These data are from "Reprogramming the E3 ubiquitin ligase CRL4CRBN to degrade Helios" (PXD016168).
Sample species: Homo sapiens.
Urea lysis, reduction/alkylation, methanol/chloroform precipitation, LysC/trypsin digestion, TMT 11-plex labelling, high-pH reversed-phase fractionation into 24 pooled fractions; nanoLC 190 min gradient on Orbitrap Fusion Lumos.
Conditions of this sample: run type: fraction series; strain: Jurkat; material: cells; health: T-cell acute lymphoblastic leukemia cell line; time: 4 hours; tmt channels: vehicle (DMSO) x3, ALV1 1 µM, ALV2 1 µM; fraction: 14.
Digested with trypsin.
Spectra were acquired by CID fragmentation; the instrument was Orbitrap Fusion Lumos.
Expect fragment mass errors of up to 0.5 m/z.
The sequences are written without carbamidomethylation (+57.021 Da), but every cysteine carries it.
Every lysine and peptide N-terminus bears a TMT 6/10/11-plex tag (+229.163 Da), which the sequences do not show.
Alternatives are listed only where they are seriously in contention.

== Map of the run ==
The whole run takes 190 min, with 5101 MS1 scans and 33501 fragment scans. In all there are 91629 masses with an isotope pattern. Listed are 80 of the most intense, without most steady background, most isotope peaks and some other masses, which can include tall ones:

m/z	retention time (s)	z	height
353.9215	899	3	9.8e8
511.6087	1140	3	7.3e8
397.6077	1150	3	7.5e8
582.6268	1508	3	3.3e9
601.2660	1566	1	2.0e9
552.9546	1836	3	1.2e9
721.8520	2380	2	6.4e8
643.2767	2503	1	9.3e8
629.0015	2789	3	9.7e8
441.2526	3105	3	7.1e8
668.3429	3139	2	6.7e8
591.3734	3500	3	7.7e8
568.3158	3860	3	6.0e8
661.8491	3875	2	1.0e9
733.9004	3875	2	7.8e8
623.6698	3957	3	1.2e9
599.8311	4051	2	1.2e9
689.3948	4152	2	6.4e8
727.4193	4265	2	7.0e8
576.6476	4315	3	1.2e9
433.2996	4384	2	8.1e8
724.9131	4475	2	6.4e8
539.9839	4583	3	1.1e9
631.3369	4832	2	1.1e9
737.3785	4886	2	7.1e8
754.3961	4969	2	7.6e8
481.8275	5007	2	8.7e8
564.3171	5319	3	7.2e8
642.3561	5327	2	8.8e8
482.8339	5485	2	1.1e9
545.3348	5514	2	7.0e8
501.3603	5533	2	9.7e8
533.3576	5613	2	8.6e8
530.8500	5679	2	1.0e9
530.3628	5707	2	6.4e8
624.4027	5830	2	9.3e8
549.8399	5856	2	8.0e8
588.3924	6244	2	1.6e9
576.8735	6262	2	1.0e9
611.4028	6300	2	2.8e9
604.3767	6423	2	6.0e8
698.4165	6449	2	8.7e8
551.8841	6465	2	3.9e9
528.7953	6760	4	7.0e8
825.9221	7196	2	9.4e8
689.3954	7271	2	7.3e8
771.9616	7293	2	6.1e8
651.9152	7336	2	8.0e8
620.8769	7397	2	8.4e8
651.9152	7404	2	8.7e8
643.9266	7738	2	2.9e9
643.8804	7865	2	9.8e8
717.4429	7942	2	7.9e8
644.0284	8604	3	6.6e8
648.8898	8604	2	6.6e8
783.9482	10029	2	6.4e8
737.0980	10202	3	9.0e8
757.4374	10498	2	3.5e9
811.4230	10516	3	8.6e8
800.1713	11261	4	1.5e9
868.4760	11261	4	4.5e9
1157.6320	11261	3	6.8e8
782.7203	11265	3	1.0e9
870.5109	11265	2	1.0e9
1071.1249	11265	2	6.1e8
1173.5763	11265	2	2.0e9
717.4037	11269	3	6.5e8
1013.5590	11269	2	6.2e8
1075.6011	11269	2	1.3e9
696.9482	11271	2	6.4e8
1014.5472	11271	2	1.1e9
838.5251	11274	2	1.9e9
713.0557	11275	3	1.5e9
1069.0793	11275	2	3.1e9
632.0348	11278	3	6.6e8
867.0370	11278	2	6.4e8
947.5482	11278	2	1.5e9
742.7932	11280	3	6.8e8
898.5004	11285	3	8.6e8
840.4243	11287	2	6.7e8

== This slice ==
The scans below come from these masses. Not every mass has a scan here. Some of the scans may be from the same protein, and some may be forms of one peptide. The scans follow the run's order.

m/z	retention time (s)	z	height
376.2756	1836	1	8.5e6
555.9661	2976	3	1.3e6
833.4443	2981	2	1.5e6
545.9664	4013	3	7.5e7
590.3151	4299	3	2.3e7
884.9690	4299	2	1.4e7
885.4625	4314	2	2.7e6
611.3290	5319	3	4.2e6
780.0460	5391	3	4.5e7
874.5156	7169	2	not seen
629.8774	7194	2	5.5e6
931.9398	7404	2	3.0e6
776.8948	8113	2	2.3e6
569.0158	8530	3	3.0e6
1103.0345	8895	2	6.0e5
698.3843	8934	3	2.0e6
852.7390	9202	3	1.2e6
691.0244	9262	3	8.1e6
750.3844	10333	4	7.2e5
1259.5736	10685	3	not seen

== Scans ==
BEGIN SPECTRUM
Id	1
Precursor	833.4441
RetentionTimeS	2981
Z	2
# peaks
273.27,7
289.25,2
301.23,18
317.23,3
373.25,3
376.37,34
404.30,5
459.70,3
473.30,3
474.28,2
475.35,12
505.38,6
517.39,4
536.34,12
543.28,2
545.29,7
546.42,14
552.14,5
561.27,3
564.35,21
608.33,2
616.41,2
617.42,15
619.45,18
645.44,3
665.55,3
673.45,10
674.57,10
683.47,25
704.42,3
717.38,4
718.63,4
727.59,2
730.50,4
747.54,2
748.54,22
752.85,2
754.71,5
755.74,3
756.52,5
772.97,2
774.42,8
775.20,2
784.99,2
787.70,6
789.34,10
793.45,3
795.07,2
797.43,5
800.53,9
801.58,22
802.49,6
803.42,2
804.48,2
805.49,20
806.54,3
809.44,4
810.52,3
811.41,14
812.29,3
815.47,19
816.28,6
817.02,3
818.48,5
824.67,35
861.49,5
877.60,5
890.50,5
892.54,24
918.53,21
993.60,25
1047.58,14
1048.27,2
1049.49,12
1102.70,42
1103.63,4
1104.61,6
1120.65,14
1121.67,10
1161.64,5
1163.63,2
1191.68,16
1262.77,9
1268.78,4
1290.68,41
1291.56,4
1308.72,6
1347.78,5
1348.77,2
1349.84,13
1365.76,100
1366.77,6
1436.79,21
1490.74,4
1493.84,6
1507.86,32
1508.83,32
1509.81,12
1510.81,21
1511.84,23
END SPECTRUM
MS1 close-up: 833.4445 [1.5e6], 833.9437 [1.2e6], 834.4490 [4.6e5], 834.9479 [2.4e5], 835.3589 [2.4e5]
Peptide matches:
* APFQTSGENEK (99%)
Matched peaks: 273.27 is a1, 301.23 is b1, 376.37 is y1, 505.38 is y2, 517.39 is a3, 545.29 is b3, 619.45 is y3, 645.44 is a4, 673.45 is b4, 674.57 is y10-H2O++, 683.47 is y10++, 730.50 is y4-H2O, 748.54 is y4, 756.52 is b5-H2O, 774.42 is b5, 805.49 is y5, 806.54 is y5 isotope, 824.67 is p-H2O++, 861.49 is b6, 892.54 is y6, 918.53 is b7, 993.60 is y7, 1047.58 is b8, 1104.61 is y8-NH3, 1121.67 is y8, 1161.64 is b9, 1268.78 is y9, 1290.68 is b10, 1291.56 is b10 isotope, 1347.78 is y10-H2O, 1365.76 is y10, 1366.77 is y10 isotope

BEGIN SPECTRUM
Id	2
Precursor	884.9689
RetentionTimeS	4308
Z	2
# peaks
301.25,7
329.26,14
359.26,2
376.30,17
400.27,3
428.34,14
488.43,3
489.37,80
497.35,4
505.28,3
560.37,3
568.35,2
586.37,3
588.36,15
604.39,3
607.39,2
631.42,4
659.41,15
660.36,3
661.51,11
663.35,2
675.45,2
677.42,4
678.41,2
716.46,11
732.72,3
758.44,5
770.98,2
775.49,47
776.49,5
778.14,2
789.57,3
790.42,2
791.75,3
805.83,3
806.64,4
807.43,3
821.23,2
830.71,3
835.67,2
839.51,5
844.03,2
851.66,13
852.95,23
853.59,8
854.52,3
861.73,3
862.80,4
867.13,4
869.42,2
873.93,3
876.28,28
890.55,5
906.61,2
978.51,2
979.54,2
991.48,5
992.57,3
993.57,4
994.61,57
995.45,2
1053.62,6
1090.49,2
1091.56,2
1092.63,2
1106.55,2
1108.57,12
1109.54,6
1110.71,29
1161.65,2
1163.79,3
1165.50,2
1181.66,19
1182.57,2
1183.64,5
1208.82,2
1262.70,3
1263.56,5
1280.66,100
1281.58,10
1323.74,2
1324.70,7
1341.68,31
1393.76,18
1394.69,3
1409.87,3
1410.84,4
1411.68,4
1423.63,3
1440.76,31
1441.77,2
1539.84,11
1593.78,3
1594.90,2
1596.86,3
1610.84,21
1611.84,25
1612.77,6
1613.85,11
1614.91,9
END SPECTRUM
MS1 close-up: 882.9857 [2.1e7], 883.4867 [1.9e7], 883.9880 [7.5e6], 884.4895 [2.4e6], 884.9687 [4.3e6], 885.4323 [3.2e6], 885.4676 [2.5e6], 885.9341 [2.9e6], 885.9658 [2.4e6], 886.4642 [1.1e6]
Peptide matches:
* VVCAGYDNGDIK (99%)
Matched peaks: 301.25 is a1, 329.26 is b1, 359.26 is y1-NH3, 376.30 is y1, 400.27 is a2, 428.34 is b2, 489.37 is y2, 560.37 is a3, 586.37 is y3-H2O, 588.36 is b3, 604.39 is y3, 631.42 is a4, 659.41 is b4, 660.36 is b4 isotope, 661.51 is y4, 716.46 is b5, 758.44 is y5-NH3, 775.49 is y5, 776.49 is y5 isotope, 876.28 is p-H2O++, 890.55 is y6, 994.61 is b7, 995.45 is b7 isotope, 1053.62 is y7, 1090.49 is b8-H2O, 1091.56 is b8-NH3, 1092.63 is y8-H2O, 1108.57 is b8, 1109.54 is b8 isotope, 1110.71 is y8, 1165.50 is b9, 1181.66 is y9, 1182.57 is y9 isotope, 1262.70 is b10-H2O, 1263.56 is b10-NH3, 1280.66 is b10, 1281.58 is b10 isotope, 1323.74 is y10-H2O, 1324.70 is y10-NH3, 1341.68 is y10, 1393.76 is b11, 1394.69 is b11 isotope, 1423.63 is y11-NH3, 1440.76 is y11, 1441.77 is y11 isotope

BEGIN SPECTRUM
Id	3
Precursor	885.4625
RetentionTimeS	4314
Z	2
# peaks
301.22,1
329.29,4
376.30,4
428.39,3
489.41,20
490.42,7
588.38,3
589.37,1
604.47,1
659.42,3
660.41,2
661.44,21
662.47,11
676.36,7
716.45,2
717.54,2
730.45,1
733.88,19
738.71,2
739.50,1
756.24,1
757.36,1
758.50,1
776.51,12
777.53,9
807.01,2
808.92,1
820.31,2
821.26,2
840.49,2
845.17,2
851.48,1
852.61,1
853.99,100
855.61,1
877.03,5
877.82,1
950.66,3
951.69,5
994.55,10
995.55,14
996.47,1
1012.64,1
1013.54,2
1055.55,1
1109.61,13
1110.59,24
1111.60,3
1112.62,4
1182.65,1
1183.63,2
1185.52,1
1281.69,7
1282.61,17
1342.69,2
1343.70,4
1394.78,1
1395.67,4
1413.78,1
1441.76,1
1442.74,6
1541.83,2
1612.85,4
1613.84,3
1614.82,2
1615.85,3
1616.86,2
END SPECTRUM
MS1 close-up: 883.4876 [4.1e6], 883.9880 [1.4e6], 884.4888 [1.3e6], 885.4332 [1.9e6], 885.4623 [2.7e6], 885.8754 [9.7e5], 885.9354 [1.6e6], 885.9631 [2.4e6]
Against scan 2, the neutral mass is about 0.99 Da heavier. The peaks in common include scan 2's b3, b4, b5, b7, y1, y2, y3 and y4.
Peptide matches:
* VVCAGYDN(deam)GDIK (99%)
Matched peaks: 329.29 is b1, 376.30 is y1, 428.39 is b2, 489.41 is y2, 490.42 is y2 isotope, 588.38 is b3, 589.37 is b3 isotope, 604.47 is y3, 659.42 is b4, 661.44 is y4, 662.47 is y4 isotope, 716.45 is b5, 776.51 is y5, 994.55 is b7, 1109.61 is b8, 1281.69 is b10, 1342.69 is y10

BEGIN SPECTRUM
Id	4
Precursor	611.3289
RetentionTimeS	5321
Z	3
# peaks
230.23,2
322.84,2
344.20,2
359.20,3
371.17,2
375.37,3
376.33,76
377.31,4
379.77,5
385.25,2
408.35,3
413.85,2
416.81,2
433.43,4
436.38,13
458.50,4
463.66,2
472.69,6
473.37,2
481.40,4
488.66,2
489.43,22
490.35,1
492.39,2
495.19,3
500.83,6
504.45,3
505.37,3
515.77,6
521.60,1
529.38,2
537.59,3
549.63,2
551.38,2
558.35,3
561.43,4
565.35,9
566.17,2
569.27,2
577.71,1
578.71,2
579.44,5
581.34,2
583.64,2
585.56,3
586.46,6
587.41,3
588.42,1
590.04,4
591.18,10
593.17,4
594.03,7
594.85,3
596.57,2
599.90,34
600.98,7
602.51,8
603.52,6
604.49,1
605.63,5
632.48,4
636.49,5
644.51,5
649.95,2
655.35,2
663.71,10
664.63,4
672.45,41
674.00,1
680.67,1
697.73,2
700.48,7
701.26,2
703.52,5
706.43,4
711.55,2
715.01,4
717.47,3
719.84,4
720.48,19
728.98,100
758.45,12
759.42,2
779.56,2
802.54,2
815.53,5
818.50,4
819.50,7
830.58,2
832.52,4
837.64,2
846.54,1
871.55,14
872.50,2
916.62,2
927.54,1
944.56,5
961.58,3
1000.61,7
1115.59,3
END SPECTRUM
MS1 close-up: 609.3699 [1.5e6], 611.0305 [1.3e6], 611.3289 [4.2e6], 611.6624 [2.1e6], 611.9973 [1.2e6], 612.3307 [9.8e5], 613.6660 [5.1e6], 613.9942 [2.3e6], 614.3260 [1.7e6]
Peptide matches:
* NNWNIEDNNIK (99%)
Matched peaks: 376.33 is y1, 377.31 is y1 isotope, 436.38 is b5++, 481.40 is y6++, 489.43 is y2, 490.35 is y2 isotope, 500.83 is b6++, 558.35 is b7++, 644.51 is b3, 663.71 is b9-H2O++, 672.45 is b9++, 700.48 is y4-NH3, 717.47 is y4, 728.98 is b10++, 758.45 is b4, 759.42 is b4 isotope, 832.52 is y5, 871.55 is b5, 872.50 is b5 isotope, 961.58 is y6, 1000.61 is b6, 1115.59 is b7

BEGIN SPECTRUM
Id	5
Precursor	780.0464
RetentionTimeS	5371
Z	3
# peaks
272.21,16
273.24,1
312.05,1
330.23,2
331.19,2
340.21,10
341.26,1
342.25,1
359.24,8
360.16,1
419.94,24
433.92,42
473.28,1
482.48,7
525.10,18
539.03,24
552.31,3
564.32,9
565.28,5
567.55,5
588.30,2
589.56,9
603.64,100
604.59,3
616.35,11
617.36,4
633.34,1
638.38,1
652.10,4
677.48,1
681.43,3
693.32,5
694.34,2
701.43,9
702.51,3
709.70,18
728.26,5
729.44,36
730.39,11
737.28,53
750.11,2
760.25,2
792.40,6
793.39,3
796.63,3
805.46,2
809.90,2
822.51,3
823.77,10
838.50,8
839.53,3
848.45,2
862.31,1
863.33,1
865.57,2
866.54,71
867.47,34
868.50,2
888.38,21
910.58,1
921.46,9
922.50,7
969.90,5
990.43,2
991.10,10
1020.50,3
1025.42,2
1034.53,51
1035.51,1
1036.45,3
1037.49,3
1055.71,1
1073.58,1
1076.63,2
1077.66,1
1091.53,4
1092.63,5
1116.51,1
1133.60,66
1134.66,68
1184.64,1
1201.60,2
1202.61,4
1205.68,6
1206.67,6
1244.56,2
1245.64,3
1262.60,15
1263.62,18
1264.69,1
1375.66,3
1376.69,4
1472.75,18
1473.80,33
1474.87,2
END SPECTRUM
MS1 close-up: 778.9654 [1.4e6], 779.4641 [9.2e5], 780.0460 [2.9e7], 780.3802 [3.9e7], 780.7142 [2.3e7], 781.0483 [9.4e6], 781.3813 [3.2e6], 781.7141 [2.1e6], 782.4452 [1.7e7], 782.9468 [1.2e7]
Peptide matches:
* EPCLHPLEPDEVEYEPR (99%)
Matched peaks: 272.21 is y2, 359.24 is b1, 360.16 is b1 isotope, 433.92 is b5++, 482.48 is b6++, 539.03 is b7++, 564.32 is y4, 567.55 is y9++, 603.64 is b8++, 616.35 is b3, 617.36 is b3 isotope, 652.10 is b9++, 693.32 is y5, 694.34 is y5 isotope, 701.43 is a4, 709.70 is b10++, 729.44 is b4, 730.39 is b4 isotope, 737.28 is y12++, 792.40 is y6, 793.39 is y6 isotope, 823.77 is b12++, 838.50 is a5, 866.54 is b5, 867.47 is b5 isotope, 888.38 is b13++, 921.46 is y7, 922.50 is y7 isotope, 1036.45 is y8, 1133.60 is y9, 1205.68 is b8, 1244.56 is y10-H2O, 1262.60 is y10, 1375.66 is y11, 1472.75 is y12

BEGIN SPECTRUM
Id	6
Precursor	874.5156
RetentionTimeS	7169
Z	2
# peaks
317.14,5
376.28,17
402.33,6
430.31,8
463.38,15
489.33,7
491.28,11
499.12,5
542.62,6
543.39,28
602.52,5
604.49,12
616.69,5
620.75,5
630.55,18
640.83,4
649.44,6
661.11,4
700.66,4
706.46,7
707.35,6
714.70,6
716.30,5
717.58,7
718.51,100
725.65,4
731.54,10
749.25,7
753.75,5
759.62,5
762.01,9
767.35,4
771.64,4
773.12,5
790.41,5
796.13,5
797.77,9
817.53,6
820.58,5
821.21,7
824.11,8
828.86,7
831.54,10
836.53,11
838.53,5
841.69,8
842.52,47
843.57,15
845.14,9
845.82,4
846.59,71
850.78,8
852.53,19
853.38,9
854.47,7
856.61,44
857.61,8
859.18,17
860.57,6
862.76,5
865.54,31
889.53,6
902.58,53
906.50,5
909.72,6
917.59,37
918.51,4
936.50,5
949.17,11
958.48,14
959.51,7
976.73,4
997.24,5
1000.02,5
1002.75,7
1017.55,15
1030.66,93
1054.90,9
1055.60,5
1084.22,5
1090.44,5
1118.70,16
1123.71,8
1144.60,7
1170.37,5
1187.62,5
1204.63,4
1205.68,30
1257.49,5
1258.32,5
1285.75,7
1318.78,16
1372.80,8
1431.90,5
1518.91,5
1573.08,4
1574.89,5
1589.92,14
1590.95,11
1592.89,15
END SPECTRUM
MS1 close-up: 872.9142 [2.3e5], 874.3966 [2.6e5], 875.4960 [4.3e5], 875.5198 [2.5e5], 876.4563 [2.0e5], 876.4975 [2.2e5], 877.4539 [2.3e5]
Peptide matches:
* SLLSTDALPSASK (99%)
Matched peaks: 376.28 is y1, 402.33 is a2, 430.31 is b2, 463.38 is y2, 543.39 is b3, 602.52 is a4, 604.49 is y4-NH3, 630.55 is b4, 718.51 is y5, 731.54 is b5, 831.54 is y6, 846.59 is b6, 865.54 is p-H2O++, 889.53 is a7, 902.58 is y7, 917.59 is b7, 918.51 is b7 isotope, 1017.55 is y8, 1030.66 is b8, 1118.70 is y9, 1187.62 is y10-H2O, 1205.68 is y10, 1285.75 is b11, 1318.78 is y11, 1372.80 is b12, 1431.90 is y12

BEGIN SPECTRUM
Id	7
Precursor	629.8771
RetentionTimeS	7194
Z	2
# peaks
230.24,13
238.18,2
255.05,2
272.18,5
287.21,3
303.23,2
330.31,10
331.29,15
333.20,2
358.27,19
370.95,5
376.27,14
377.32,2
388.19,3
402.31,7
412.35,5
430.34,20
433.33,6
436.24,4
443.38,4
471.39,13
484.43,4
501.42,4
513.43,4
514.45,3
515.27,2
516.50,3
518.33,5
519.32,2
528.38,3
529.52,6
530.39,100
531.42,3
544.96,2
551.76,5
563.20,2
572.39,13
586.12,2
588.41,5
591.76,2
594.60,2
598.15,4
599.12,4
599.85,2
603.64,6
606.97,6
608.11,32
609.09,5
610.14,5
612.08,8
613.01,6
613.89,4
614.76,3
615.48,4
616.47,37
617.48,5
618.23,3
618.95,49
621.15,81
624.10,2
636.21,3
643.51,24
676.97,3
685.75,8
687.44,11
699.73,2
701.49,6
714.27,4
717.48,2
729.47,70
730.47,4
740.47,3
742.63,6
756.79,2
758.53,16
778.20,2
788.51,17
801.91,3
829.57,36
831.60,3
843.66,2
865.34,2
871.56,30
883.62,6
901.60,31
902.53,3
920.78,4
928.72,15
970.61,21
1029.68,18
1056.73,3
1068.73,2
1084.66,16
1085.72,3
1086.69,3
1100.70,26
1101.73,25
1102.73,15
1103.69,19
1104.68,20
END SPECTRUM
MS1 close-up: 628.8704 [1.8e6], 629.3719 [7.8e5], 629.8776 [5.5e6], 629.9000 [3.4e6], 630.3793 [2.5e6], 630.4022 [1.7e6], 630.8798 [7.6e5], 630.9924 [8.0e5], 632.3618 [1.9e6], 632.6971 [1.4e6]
Peptide matches:
* QLTWLVNR (99%)
Matched peaks: 272.18 is y2-NH3, 330.31 is a1, 358.27 is b1, 388.19 is y3, 443.38 is a2, 471.39 is b2, 501.42 is y4, 572.39 is b3, 621.15 is p-H2O++, 687.44 is y5, 740.47 is b4-H2O, 758.53 is b4, 788.51 is y6, 871.56 is b5, 883.62 is y7-H2O, 901.60 is y7, 902.53 is y7 isotope, 970.61 is b6, 1084.66 is b7, 1085.72 is b7 isotope

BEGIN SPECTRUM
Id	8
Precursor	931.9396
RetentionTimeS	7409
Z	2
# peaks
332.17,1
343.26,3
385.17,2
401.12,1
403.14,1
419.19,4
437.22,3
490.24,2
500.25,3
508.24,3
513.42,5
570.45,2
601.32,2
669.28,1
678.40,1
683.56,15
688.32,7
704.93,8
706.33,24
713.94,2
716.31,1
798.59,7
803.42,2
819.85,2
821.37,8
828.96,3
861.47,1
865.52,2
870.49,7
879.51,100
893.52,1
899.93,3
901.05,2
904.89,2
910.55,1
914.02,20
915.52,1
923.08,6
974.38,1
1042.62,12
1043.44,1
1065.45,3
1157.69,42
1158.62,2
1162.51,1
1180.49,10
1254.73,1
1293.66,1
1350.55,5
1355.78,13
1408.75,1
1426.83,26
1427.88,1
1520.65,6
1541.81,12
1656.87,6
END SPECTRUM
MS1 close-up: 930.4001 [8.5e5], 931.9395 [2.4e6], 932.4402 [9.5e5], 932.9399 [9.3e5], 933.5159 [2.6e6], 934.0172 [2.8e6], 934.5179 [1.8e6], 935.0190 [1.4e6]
Peptide matches:
* LGLGIDEDDPTADDTS (99%)
Matched peaks: 343.26 is b1, 419.19 is y4-H2O, 437.22 is y4, 508.24 is y5, 513.42 is b3, 570.45 is b4, 683.56 is b5, 688.32 is y7-H2O, 706.33 is y7, 798.59 is b6, 821.37 is y8, 923.08 is p-H2O++, 1042.62 is b8, 1043.44 is b8 isotope, 1065.45 is y10, 1157.69 is b9, 1158.62 is b9 isotope, 1162.51 is y11-H2O, 1180.49 is y11, 1254.73 is b10, 1350.55 is y13, 1355.78 is b11, 1408.75 is b12-H2O, 1426.83 is b12, 1427.88 is b12 isotope, 1520.65 is y15, 1541.81 is b13, 1656.87 is b14

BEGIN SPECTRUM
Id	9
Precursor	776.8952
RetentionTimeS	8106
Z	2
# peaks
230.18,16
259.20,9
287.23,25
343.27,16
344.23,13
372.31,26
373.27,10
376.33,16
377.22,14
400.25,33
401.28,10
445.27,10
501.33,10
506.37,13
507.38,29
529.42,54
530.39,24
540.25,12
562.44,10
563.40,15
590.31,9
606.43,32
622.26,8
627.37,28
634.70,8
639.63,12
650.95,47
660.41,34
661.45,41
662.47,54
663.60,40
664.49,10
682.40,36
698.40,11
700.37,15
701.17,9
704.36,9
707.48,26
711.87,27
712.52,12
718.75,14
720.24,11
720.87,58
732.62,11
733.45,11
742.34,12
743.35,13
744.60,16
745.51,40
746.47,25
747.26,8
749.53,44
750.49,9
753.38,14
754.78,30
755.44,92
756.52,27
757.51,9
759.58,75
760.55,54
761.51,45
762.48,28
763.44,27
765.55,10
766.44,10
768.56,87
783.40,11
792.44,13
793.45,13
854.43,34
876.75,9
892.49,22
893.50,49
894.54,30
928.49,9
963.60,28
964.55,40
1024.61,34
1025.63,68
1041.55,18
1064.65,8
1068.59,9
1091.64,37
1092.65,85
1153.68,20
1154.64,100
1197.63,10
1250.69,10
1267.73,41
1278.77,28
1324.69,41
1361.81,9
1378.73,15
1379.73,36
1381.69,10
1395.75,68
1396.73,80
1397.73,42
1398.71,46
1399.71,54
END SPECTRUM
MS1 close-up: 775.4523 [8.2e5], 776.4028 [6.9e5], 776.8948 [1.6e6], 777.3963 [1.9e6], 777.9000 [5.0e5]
Peptide matches:
* GIEMTMAQWTR (99%)
Matched peaks: 259.20 is a1 or y2-NH3, 287.23 is b1, 372.31 is a2, 400.25 is b2, 401.28 is b2 isotope, 445.27 is y3-NH3, 501.33 is a3, 529.42 is b3, 530.39 is b3 isotope, 590.31 is y4, 660.41 is b4, 661.45 is y5, 792.44 is y6, 892.49 is b6, 893.50 is y7, 894.54 is y7 isotope, 963.60 is b7, 1024.61 is y8, 1091.64 is b8, 1153.68 is y9, 1361.81 is b10-NH3, 1378.73 is b10

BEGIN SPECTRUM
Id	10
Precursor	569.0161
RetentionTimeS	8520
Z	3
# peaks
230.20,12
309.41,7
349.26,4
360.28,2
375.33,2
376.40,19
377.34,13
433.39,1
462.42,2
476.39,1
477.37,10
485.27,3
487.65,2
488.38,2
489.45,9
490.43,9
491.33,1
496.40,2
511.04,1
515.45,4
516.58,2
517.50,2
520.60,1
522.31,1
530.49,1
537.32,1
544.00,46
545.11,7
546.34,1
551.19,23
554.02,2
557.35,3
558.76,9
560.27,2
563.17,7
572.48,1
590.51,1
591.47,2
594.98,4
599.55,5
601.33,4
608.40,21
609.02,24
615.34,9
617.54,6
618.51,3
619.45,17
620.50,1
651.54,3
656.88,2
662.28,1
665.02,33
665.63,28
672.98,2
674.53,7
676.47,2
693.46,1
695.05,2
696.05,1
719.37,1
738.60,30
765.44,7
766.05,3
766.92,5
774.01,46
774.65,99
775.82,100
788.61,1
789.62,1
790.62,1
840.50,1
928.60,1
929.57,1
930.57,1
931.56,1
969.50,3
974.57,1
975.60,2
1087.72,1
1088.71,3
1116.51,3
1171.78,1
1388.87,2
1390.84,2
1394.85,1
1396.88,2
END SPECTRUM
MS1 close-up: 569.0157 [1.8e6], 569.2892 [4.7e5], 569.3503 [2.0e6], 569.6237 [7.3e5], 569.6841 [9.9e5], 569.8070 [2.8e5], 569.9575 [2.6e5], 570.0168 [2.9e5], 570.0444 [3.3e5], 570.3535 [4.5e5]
Peptide matches:
* EEELKELK (95%)
Matched peaks: 376.40 is y1, 489.45 is y2, 544.00 is b5++, 563.17 is p-H2O+++, 609.02 is b6++, 617.54 is b3, 665.63 is b7++, 1088.71 is y5

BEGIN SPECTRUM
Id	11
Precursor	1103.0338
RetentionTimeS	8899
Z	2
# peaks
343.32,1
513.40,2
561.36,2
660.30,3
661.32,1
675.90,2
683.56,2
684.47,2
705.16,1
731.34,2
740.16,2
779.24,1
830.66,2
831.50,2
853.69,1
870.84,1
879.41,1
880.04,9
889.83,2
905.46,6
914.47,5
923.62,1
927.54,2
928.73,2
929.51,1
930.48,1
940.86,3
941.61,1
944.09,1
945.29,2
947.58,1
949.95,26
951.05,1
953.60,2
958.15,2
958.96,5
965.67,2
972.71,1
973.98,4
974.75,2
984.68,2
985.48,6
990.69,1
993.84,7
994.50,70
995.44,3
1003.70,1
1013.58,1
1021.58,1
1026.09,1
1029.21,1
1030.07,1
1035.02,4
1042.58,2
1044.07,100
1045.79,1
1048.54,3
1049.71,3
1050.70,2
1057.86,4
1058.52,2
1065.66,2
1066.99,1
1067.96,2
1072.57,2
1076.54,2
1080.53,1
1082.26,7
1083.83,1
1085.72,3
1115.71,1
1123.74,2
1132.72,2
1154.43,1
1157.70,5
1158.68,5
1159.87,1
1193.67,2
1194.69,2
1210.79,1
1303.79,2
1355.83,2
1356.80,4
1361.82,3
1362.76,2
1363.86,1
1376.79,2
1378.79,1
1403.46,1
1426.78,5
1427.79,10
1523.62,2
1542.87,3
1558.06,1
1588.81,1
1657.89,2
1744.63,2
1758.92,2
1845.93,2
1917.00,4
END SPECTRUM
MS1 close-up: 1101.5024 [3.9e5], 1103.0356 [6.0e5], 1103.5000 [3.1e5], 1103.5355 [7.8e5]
Against scan 8, the neutral mass is about 342.19 Da heavier. Recurring here: that scan's b5, b9, b11 and b12. Moved by the same mass: that scan's y7 to 1048.54 (y11 here).
Peptide matches:
* LGLGIDEDDPTADDTSAAVT (90%)
Matched peaks: 683.56 is b5, 927.54 is b7, 1048.54 is y11, 1157.70 is b9, 1355.83 is b11, 1426.78 is b12

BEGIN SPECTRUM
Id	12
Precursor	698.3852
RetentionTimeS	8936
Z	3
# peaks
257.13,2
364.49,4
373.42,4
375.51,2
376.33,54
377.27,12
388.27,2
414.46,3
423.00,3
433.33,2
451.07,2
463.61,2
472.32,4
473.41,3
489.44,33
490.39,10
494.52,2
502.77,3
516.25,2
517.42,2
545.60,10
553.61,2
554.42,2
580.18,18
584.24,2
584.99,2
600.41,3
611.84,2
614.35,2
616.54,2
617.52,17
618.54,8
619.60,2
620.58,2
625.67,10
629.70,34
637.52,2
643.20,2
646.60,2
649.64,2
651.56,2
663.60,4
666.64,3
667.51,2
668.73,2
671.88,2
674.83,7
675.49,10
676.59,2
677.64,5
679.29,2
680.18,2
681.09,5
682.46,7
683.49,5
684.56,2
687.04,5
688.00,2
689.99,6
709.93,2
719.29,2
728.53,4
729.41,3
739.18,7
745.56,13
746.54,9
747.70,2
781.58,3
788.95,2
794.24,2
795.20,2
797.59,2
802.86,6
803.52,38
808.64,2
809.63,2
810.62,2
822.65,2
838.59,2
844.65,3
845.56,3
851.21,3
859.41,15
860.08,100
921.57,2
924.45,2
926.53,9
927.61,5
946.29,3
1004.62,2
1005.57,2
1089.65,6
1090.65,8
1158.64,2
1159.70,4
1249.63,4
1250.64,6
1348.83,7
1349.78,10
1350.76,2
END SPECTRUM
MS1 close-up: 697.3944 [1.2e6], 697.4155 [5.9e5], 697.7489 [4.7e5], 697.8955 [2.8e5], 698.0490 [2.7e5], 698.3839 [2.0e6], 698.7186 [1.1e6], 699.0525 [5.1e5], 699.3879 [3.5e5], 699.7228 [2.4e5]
Peptide matches:
* IEPIDEYCVQQLK (99%)
Matched peaks: 373.42 is y4++, 376.33 is y1, 377.27 is y1 isotope, 423.00 is y5++, 472.32 is b2, 489.44 is y2, 490.39 is y2 isotope, 502.77 is y6++, 545.60 is b7++, 617.52 is y3, 618.54 is y3 isotope, 625.67 is b8++, 682.46 is b4, 728.53 is y4-NH3, 745.56 is y4, 797.59 is b5, 844.65 is y5, 859.41 is b12++, 926.53 is b6, 927.61 is b6 isotope, 1004.62 is y6, 1089.65 is b7, 1249.63 is b8, 1348.83 is b9

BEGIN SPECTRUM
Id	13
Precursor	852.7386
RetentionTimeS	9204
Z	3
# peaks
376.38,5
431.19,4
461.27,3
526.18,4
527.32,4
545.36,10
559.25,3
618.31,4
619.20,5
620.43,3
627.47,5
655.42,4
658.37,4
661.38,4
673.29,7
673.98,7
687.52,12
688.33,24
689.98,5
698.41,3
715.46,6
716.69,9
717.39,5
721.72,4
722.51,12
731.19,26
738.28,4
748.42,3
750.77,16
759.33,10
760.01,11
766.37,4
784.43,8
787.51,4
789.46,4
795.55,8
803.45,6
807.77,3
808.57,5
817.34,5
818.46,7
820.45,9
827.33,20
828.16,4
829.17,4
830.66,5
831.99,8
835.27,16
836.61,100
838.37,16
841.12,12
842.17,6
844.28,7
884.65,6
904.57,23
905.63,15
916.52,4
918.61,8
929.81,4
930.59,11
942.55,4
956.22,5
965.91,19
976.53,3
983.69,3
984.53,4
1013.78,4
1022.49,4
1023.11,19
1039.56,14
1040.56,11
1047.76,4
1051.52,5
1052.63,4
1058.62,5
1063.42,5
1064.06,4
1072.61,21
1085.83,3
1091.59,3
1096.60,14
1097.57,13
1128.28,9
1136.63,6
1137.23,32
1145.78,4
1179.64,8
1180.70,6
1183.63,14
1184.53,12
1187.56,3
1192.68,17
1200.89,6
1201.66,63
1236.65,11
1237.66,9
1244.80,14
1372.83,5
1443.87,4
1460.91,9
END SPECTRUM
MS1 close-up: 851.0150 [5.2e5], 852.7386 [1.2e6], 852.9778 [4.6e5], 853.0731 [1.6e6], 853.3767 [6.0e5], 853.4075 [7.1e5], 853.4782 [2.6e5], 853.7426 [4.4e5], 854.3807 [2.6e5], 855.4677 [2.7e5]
Peptide matches:
* DSLPFDFQGHSGPPFANVEEH (99%)
Matched peaks: 545.36 is b3, 627.47 is y5, 687.52 is b10++, 698.41 is y6, 731.19 is b11++, 759.33 is b12++, 789.46 is b5, 827.33 is y15++ or y7-H2O, 884.65 is y16++, 904.57 is b6, 905.63 is b6 isotope, 942.55 is y8, 965.91 is b16++, 1039.56 is y9, 1040.56 is y9 isotope, 1051.52 is b7, 1052.63 is b7 isotope, 1096.60 is y10, 1136.63 is b19++, 1179.64 is b8, 1180.70 is b8 isotope, 1183.63 is y11, 1184.53 is y11 isotope, 1236.65 is b9, 1237.66 is b9 isotope, 1460.91 is b11

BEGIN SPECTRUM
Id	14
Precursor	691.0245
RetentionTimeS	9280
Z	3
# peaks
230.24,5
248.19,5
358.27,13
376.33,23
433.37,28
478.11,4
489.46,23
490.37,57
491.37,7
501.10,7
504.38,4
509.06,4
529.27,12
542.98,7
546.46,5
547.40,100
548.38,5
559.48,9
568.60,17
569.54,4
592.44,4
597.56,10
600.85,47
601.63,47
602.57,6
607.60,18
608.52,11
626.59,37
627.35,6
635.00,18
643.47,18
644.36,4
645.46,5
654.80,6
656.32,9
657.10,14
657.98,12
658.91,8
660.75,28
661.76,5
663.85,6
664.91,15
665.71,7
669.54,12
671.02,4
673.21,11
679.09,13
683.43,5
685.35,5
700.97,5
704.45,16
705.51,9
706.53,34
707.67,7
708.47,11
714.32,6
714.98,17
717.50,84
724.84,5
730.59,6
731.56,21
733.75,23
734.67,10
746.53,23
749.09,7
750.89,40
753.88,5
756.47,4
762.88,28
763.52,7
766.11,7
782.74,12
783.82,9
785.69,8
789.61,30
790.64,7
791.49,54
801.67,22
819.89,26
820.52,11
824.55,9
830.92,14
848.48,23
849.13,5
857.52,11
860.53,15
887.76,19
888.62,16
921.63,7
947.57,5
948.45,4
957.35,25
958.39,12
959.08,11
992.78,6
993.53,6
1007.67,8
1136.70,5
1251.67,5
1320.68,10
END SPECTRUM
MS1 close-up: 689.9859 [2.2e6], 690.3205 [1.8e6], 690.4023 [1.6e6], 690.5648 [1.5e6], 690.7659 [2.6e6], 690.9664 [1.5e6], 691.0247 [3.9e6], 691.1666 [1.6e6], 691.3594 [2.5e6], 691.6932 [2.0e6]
Peptide matches:
* QPLYEFEDCLGGGK (99%)
Matched peaks: 358.27 is b1, 376.33 is y1, 433.37 is y2, 490.37 is y3, 491.37 is y3 isotope, 547.40 is y4, 548.38 is y4 isotope, 626.59 is b8++, 643.47 is y5-NH3, 644.36 is y5-NH3 isotope, 671.02 is y10++, 706.53 is b9++, 731.56 is b4, 753.88 is b10-H2O++, 762.88 is b10++, 791.49 is b11++, 819.89 is b12++, 820.52 is y6, 848.48 is b13++ or y13-H2O++, 857.52 is y13++, 860.53 is b5, 1007.67 is b6, 1136.70 is b7, 1251.67 is b8

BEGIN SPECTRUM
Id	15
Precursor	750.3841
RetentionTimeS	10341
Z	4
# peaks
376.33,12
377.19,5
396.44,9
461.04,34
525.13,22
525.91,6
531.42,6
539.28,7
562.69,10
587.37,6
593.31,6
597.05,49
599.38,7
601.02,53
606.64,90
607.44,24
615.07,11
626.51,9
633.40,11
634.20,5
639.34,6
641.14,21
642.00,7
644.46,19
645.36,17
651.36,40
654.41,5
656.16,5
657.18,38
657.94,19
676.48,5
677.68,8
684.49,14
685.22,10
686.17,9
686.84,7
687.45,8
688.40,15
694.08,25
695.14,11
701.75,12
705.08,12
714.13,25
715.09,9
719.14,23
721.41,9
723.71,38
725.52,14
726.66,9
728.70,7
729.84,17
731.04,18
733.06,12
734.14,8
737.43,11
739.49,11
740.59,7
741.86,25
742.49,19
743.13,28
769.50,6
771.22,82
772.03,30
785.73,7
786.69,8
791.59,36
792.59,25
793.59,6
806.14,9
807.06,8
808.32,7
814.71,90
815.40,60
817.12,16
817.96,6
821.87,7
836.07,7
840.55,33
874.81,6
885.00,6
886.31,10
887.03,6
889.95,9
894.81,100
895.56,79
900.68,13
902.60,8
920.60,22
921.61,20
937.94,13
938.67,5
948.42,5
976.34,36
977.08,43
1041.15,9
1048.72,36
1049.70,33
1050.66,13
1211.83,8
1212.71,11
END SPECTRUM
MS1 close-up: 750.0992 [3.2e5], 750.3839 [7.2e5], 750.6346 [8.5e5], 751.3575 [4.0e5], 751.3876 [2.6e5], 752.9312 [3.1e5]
Peptide matches:
* TVTLFEQYCSGGNPFEIQANHK (99%)
Matched peaks: 376.33 is y1, 531.42 is b3, 597.05 is y14+++, 626.51 is b4-H2O, 644.46 is b4, 651.36 is y15+++, 714.13 is y10++, 742.49 is y11++, 771.22 is y12++, 791.59 is b5, 814.71 is y13++, 894.81 is y14++, 902.60 is b6-H2O, 920.60 is b6, 976.34 is y15++, 1048.72 is b7, 1211.83 is b8

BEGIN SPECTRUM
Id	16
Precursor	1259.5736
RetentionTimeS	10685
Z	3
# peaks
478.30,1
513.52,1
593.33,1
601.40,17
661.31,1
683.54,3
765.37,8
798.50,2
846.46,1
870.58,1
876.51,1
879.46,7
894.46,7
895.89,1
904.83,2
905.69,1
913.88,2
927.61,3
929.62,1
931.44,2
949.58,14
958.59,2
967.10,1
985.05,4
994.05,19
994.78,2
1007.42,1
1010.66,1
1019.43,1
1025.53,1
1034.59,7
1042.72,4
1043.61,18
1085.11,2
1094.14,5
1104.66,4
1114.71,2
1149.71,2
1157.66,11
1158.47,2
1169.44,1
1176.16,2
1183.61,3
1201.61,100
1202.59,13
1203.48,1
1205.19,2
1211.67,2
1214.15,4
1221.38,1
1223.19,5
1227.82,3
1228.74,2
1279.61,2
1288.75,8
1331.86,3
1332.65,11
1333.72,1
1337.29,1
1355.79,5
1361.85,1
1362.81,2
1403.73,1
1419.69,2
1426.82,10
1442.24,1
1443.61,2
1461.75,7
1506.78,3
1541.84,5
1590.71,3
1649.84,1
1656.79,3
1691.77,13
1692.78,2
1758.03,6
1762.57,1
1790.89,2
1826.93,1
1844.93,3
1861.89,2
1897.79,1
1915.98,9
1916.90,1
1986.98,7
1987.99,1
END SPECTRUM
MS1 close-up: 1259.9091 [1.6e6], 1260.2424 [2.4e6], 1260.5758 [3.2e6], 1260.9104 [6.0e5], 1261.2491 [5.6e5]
Compared with scan 11, this peptide measures about 1571.65 Da heavier. Shared peaks include scan 11's b5, b7, b9, b11 and b12.
Peptide matches:
* LGLGIDEDDPTADDTSAAVTEEMPPLEGDDDTSR (99%)
Matched peaks: 601.40 is y11++, 683.54 is b5, 765.37 is y7, 879.46 is b15++, 894.46 is y8, 927.61 is b7, 949.58 is b17-H2O++, 985.05 is b18-H2O++, 994.05 is b18++, 1034.59 is b19-H2O++, 1042.72 is b8, 1043.61 is b19++, 1085.11 is b20-H2O++, 1094.14 is b20++, 1104.66 is y10, 1149.71 is b21-H2O++, 1157.66 is b9, 1158.47 is b9 isotope, 1183.61 is y11-H2O, 1201.61 is y11, 1202.59 is y11 isotope, 1211.67 is y23++, 1214.15 is b22-H2O++, 1223.19 is b22++, 1288.75 is b23++, 1332.65 is y12, 1333.72 is y12 isotope, 1355.79 is b11, 1426.82 is b12, 1461.75 is y13, 1506.78 is b27++, 1541.84 is b13, 1590.71 is y14, 1656.79 is b14, 1691.77 is y15, 1692.78 is y15 isotope, 1758.03 is b15, 1790.89 is y16, 1844.93 is b16, 1861.89 is y17, 1915.98 is b17, 1916.90 is b17 isotope, 1986.98 is b18, 1987.99 is b18 isotope

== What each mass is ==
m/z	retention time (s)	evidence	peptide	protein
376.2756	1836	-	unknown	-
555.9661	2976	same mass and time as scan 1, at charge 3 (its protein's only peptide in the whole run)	APFQTSGENEK	PPP1R15B (rests on one peptide)
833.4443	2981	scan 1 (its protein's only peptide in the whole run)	APFQTSGENEK	PPP1R15B (rests on one peptide)
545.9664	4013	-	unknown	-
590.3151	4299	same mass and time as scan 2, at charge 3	VVCAGYDNGDIK	DNAAF10
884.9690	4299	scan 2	VVCAGYDNGDIK	DNAAF10
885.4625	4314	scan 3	VVCAGYDN(deam)GDIK	DNAAF10
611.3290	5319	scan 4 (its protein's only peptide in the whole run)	NNWNIEDNNIK	ATP7A (rests on one peptide)
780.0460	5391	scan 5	EPCLHPLEPDEVEYEPR	LNPEP
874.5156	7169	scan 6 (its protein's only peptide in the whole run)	SLLSTDALPSASK	ASF1A (rests on one peptide)
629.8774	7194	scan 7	QLTWLVNR	KDM2A
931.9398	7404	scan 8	LGLGIDEDDPTADDTS	HSP90AA1
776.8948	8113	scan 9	GIEMTMAQWTR	KDM2A
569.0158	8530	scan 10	EEELKELK	PDE4DIP (or a close relative)
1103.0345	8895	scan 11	LGLGIDEDDPTADDTSAAVT	HSP90AA1
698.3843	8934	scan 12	IEPIDEYCVQQLK	HSP90AA1 (or a close relative)
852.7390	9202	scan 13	DSLPFDFQGHSGPPFANVEEH	RBM6
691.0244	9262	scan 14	QPLYEFEDCLGGGK	ATG7
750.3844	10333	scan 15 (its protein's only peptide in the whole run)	TVTLFEQYCSGGNPFEIQANHK	VPS50 (rests on one peptide)
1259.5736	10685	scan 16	LGLGIDEDDPTADDTSAAVTEEMPPLEGDDDTSR	HSP90AA1

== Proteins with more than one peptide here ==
- Scans 7 and 9: 2 peptides of Lysine-specific demethylase 2A (KDM2A, Q9Y2K7). These scans cover residues 118-128 and 968-975 of its 1162 residues.
- Scans 8, 11, 12 and 16: 4 peptides of Heat shock protein HSP 90-alpha (HSP90AA1, P07900). These scans cover residues 522-534 and 694-727 of its 732 residues. 1 of the peptides could also come from a close relative.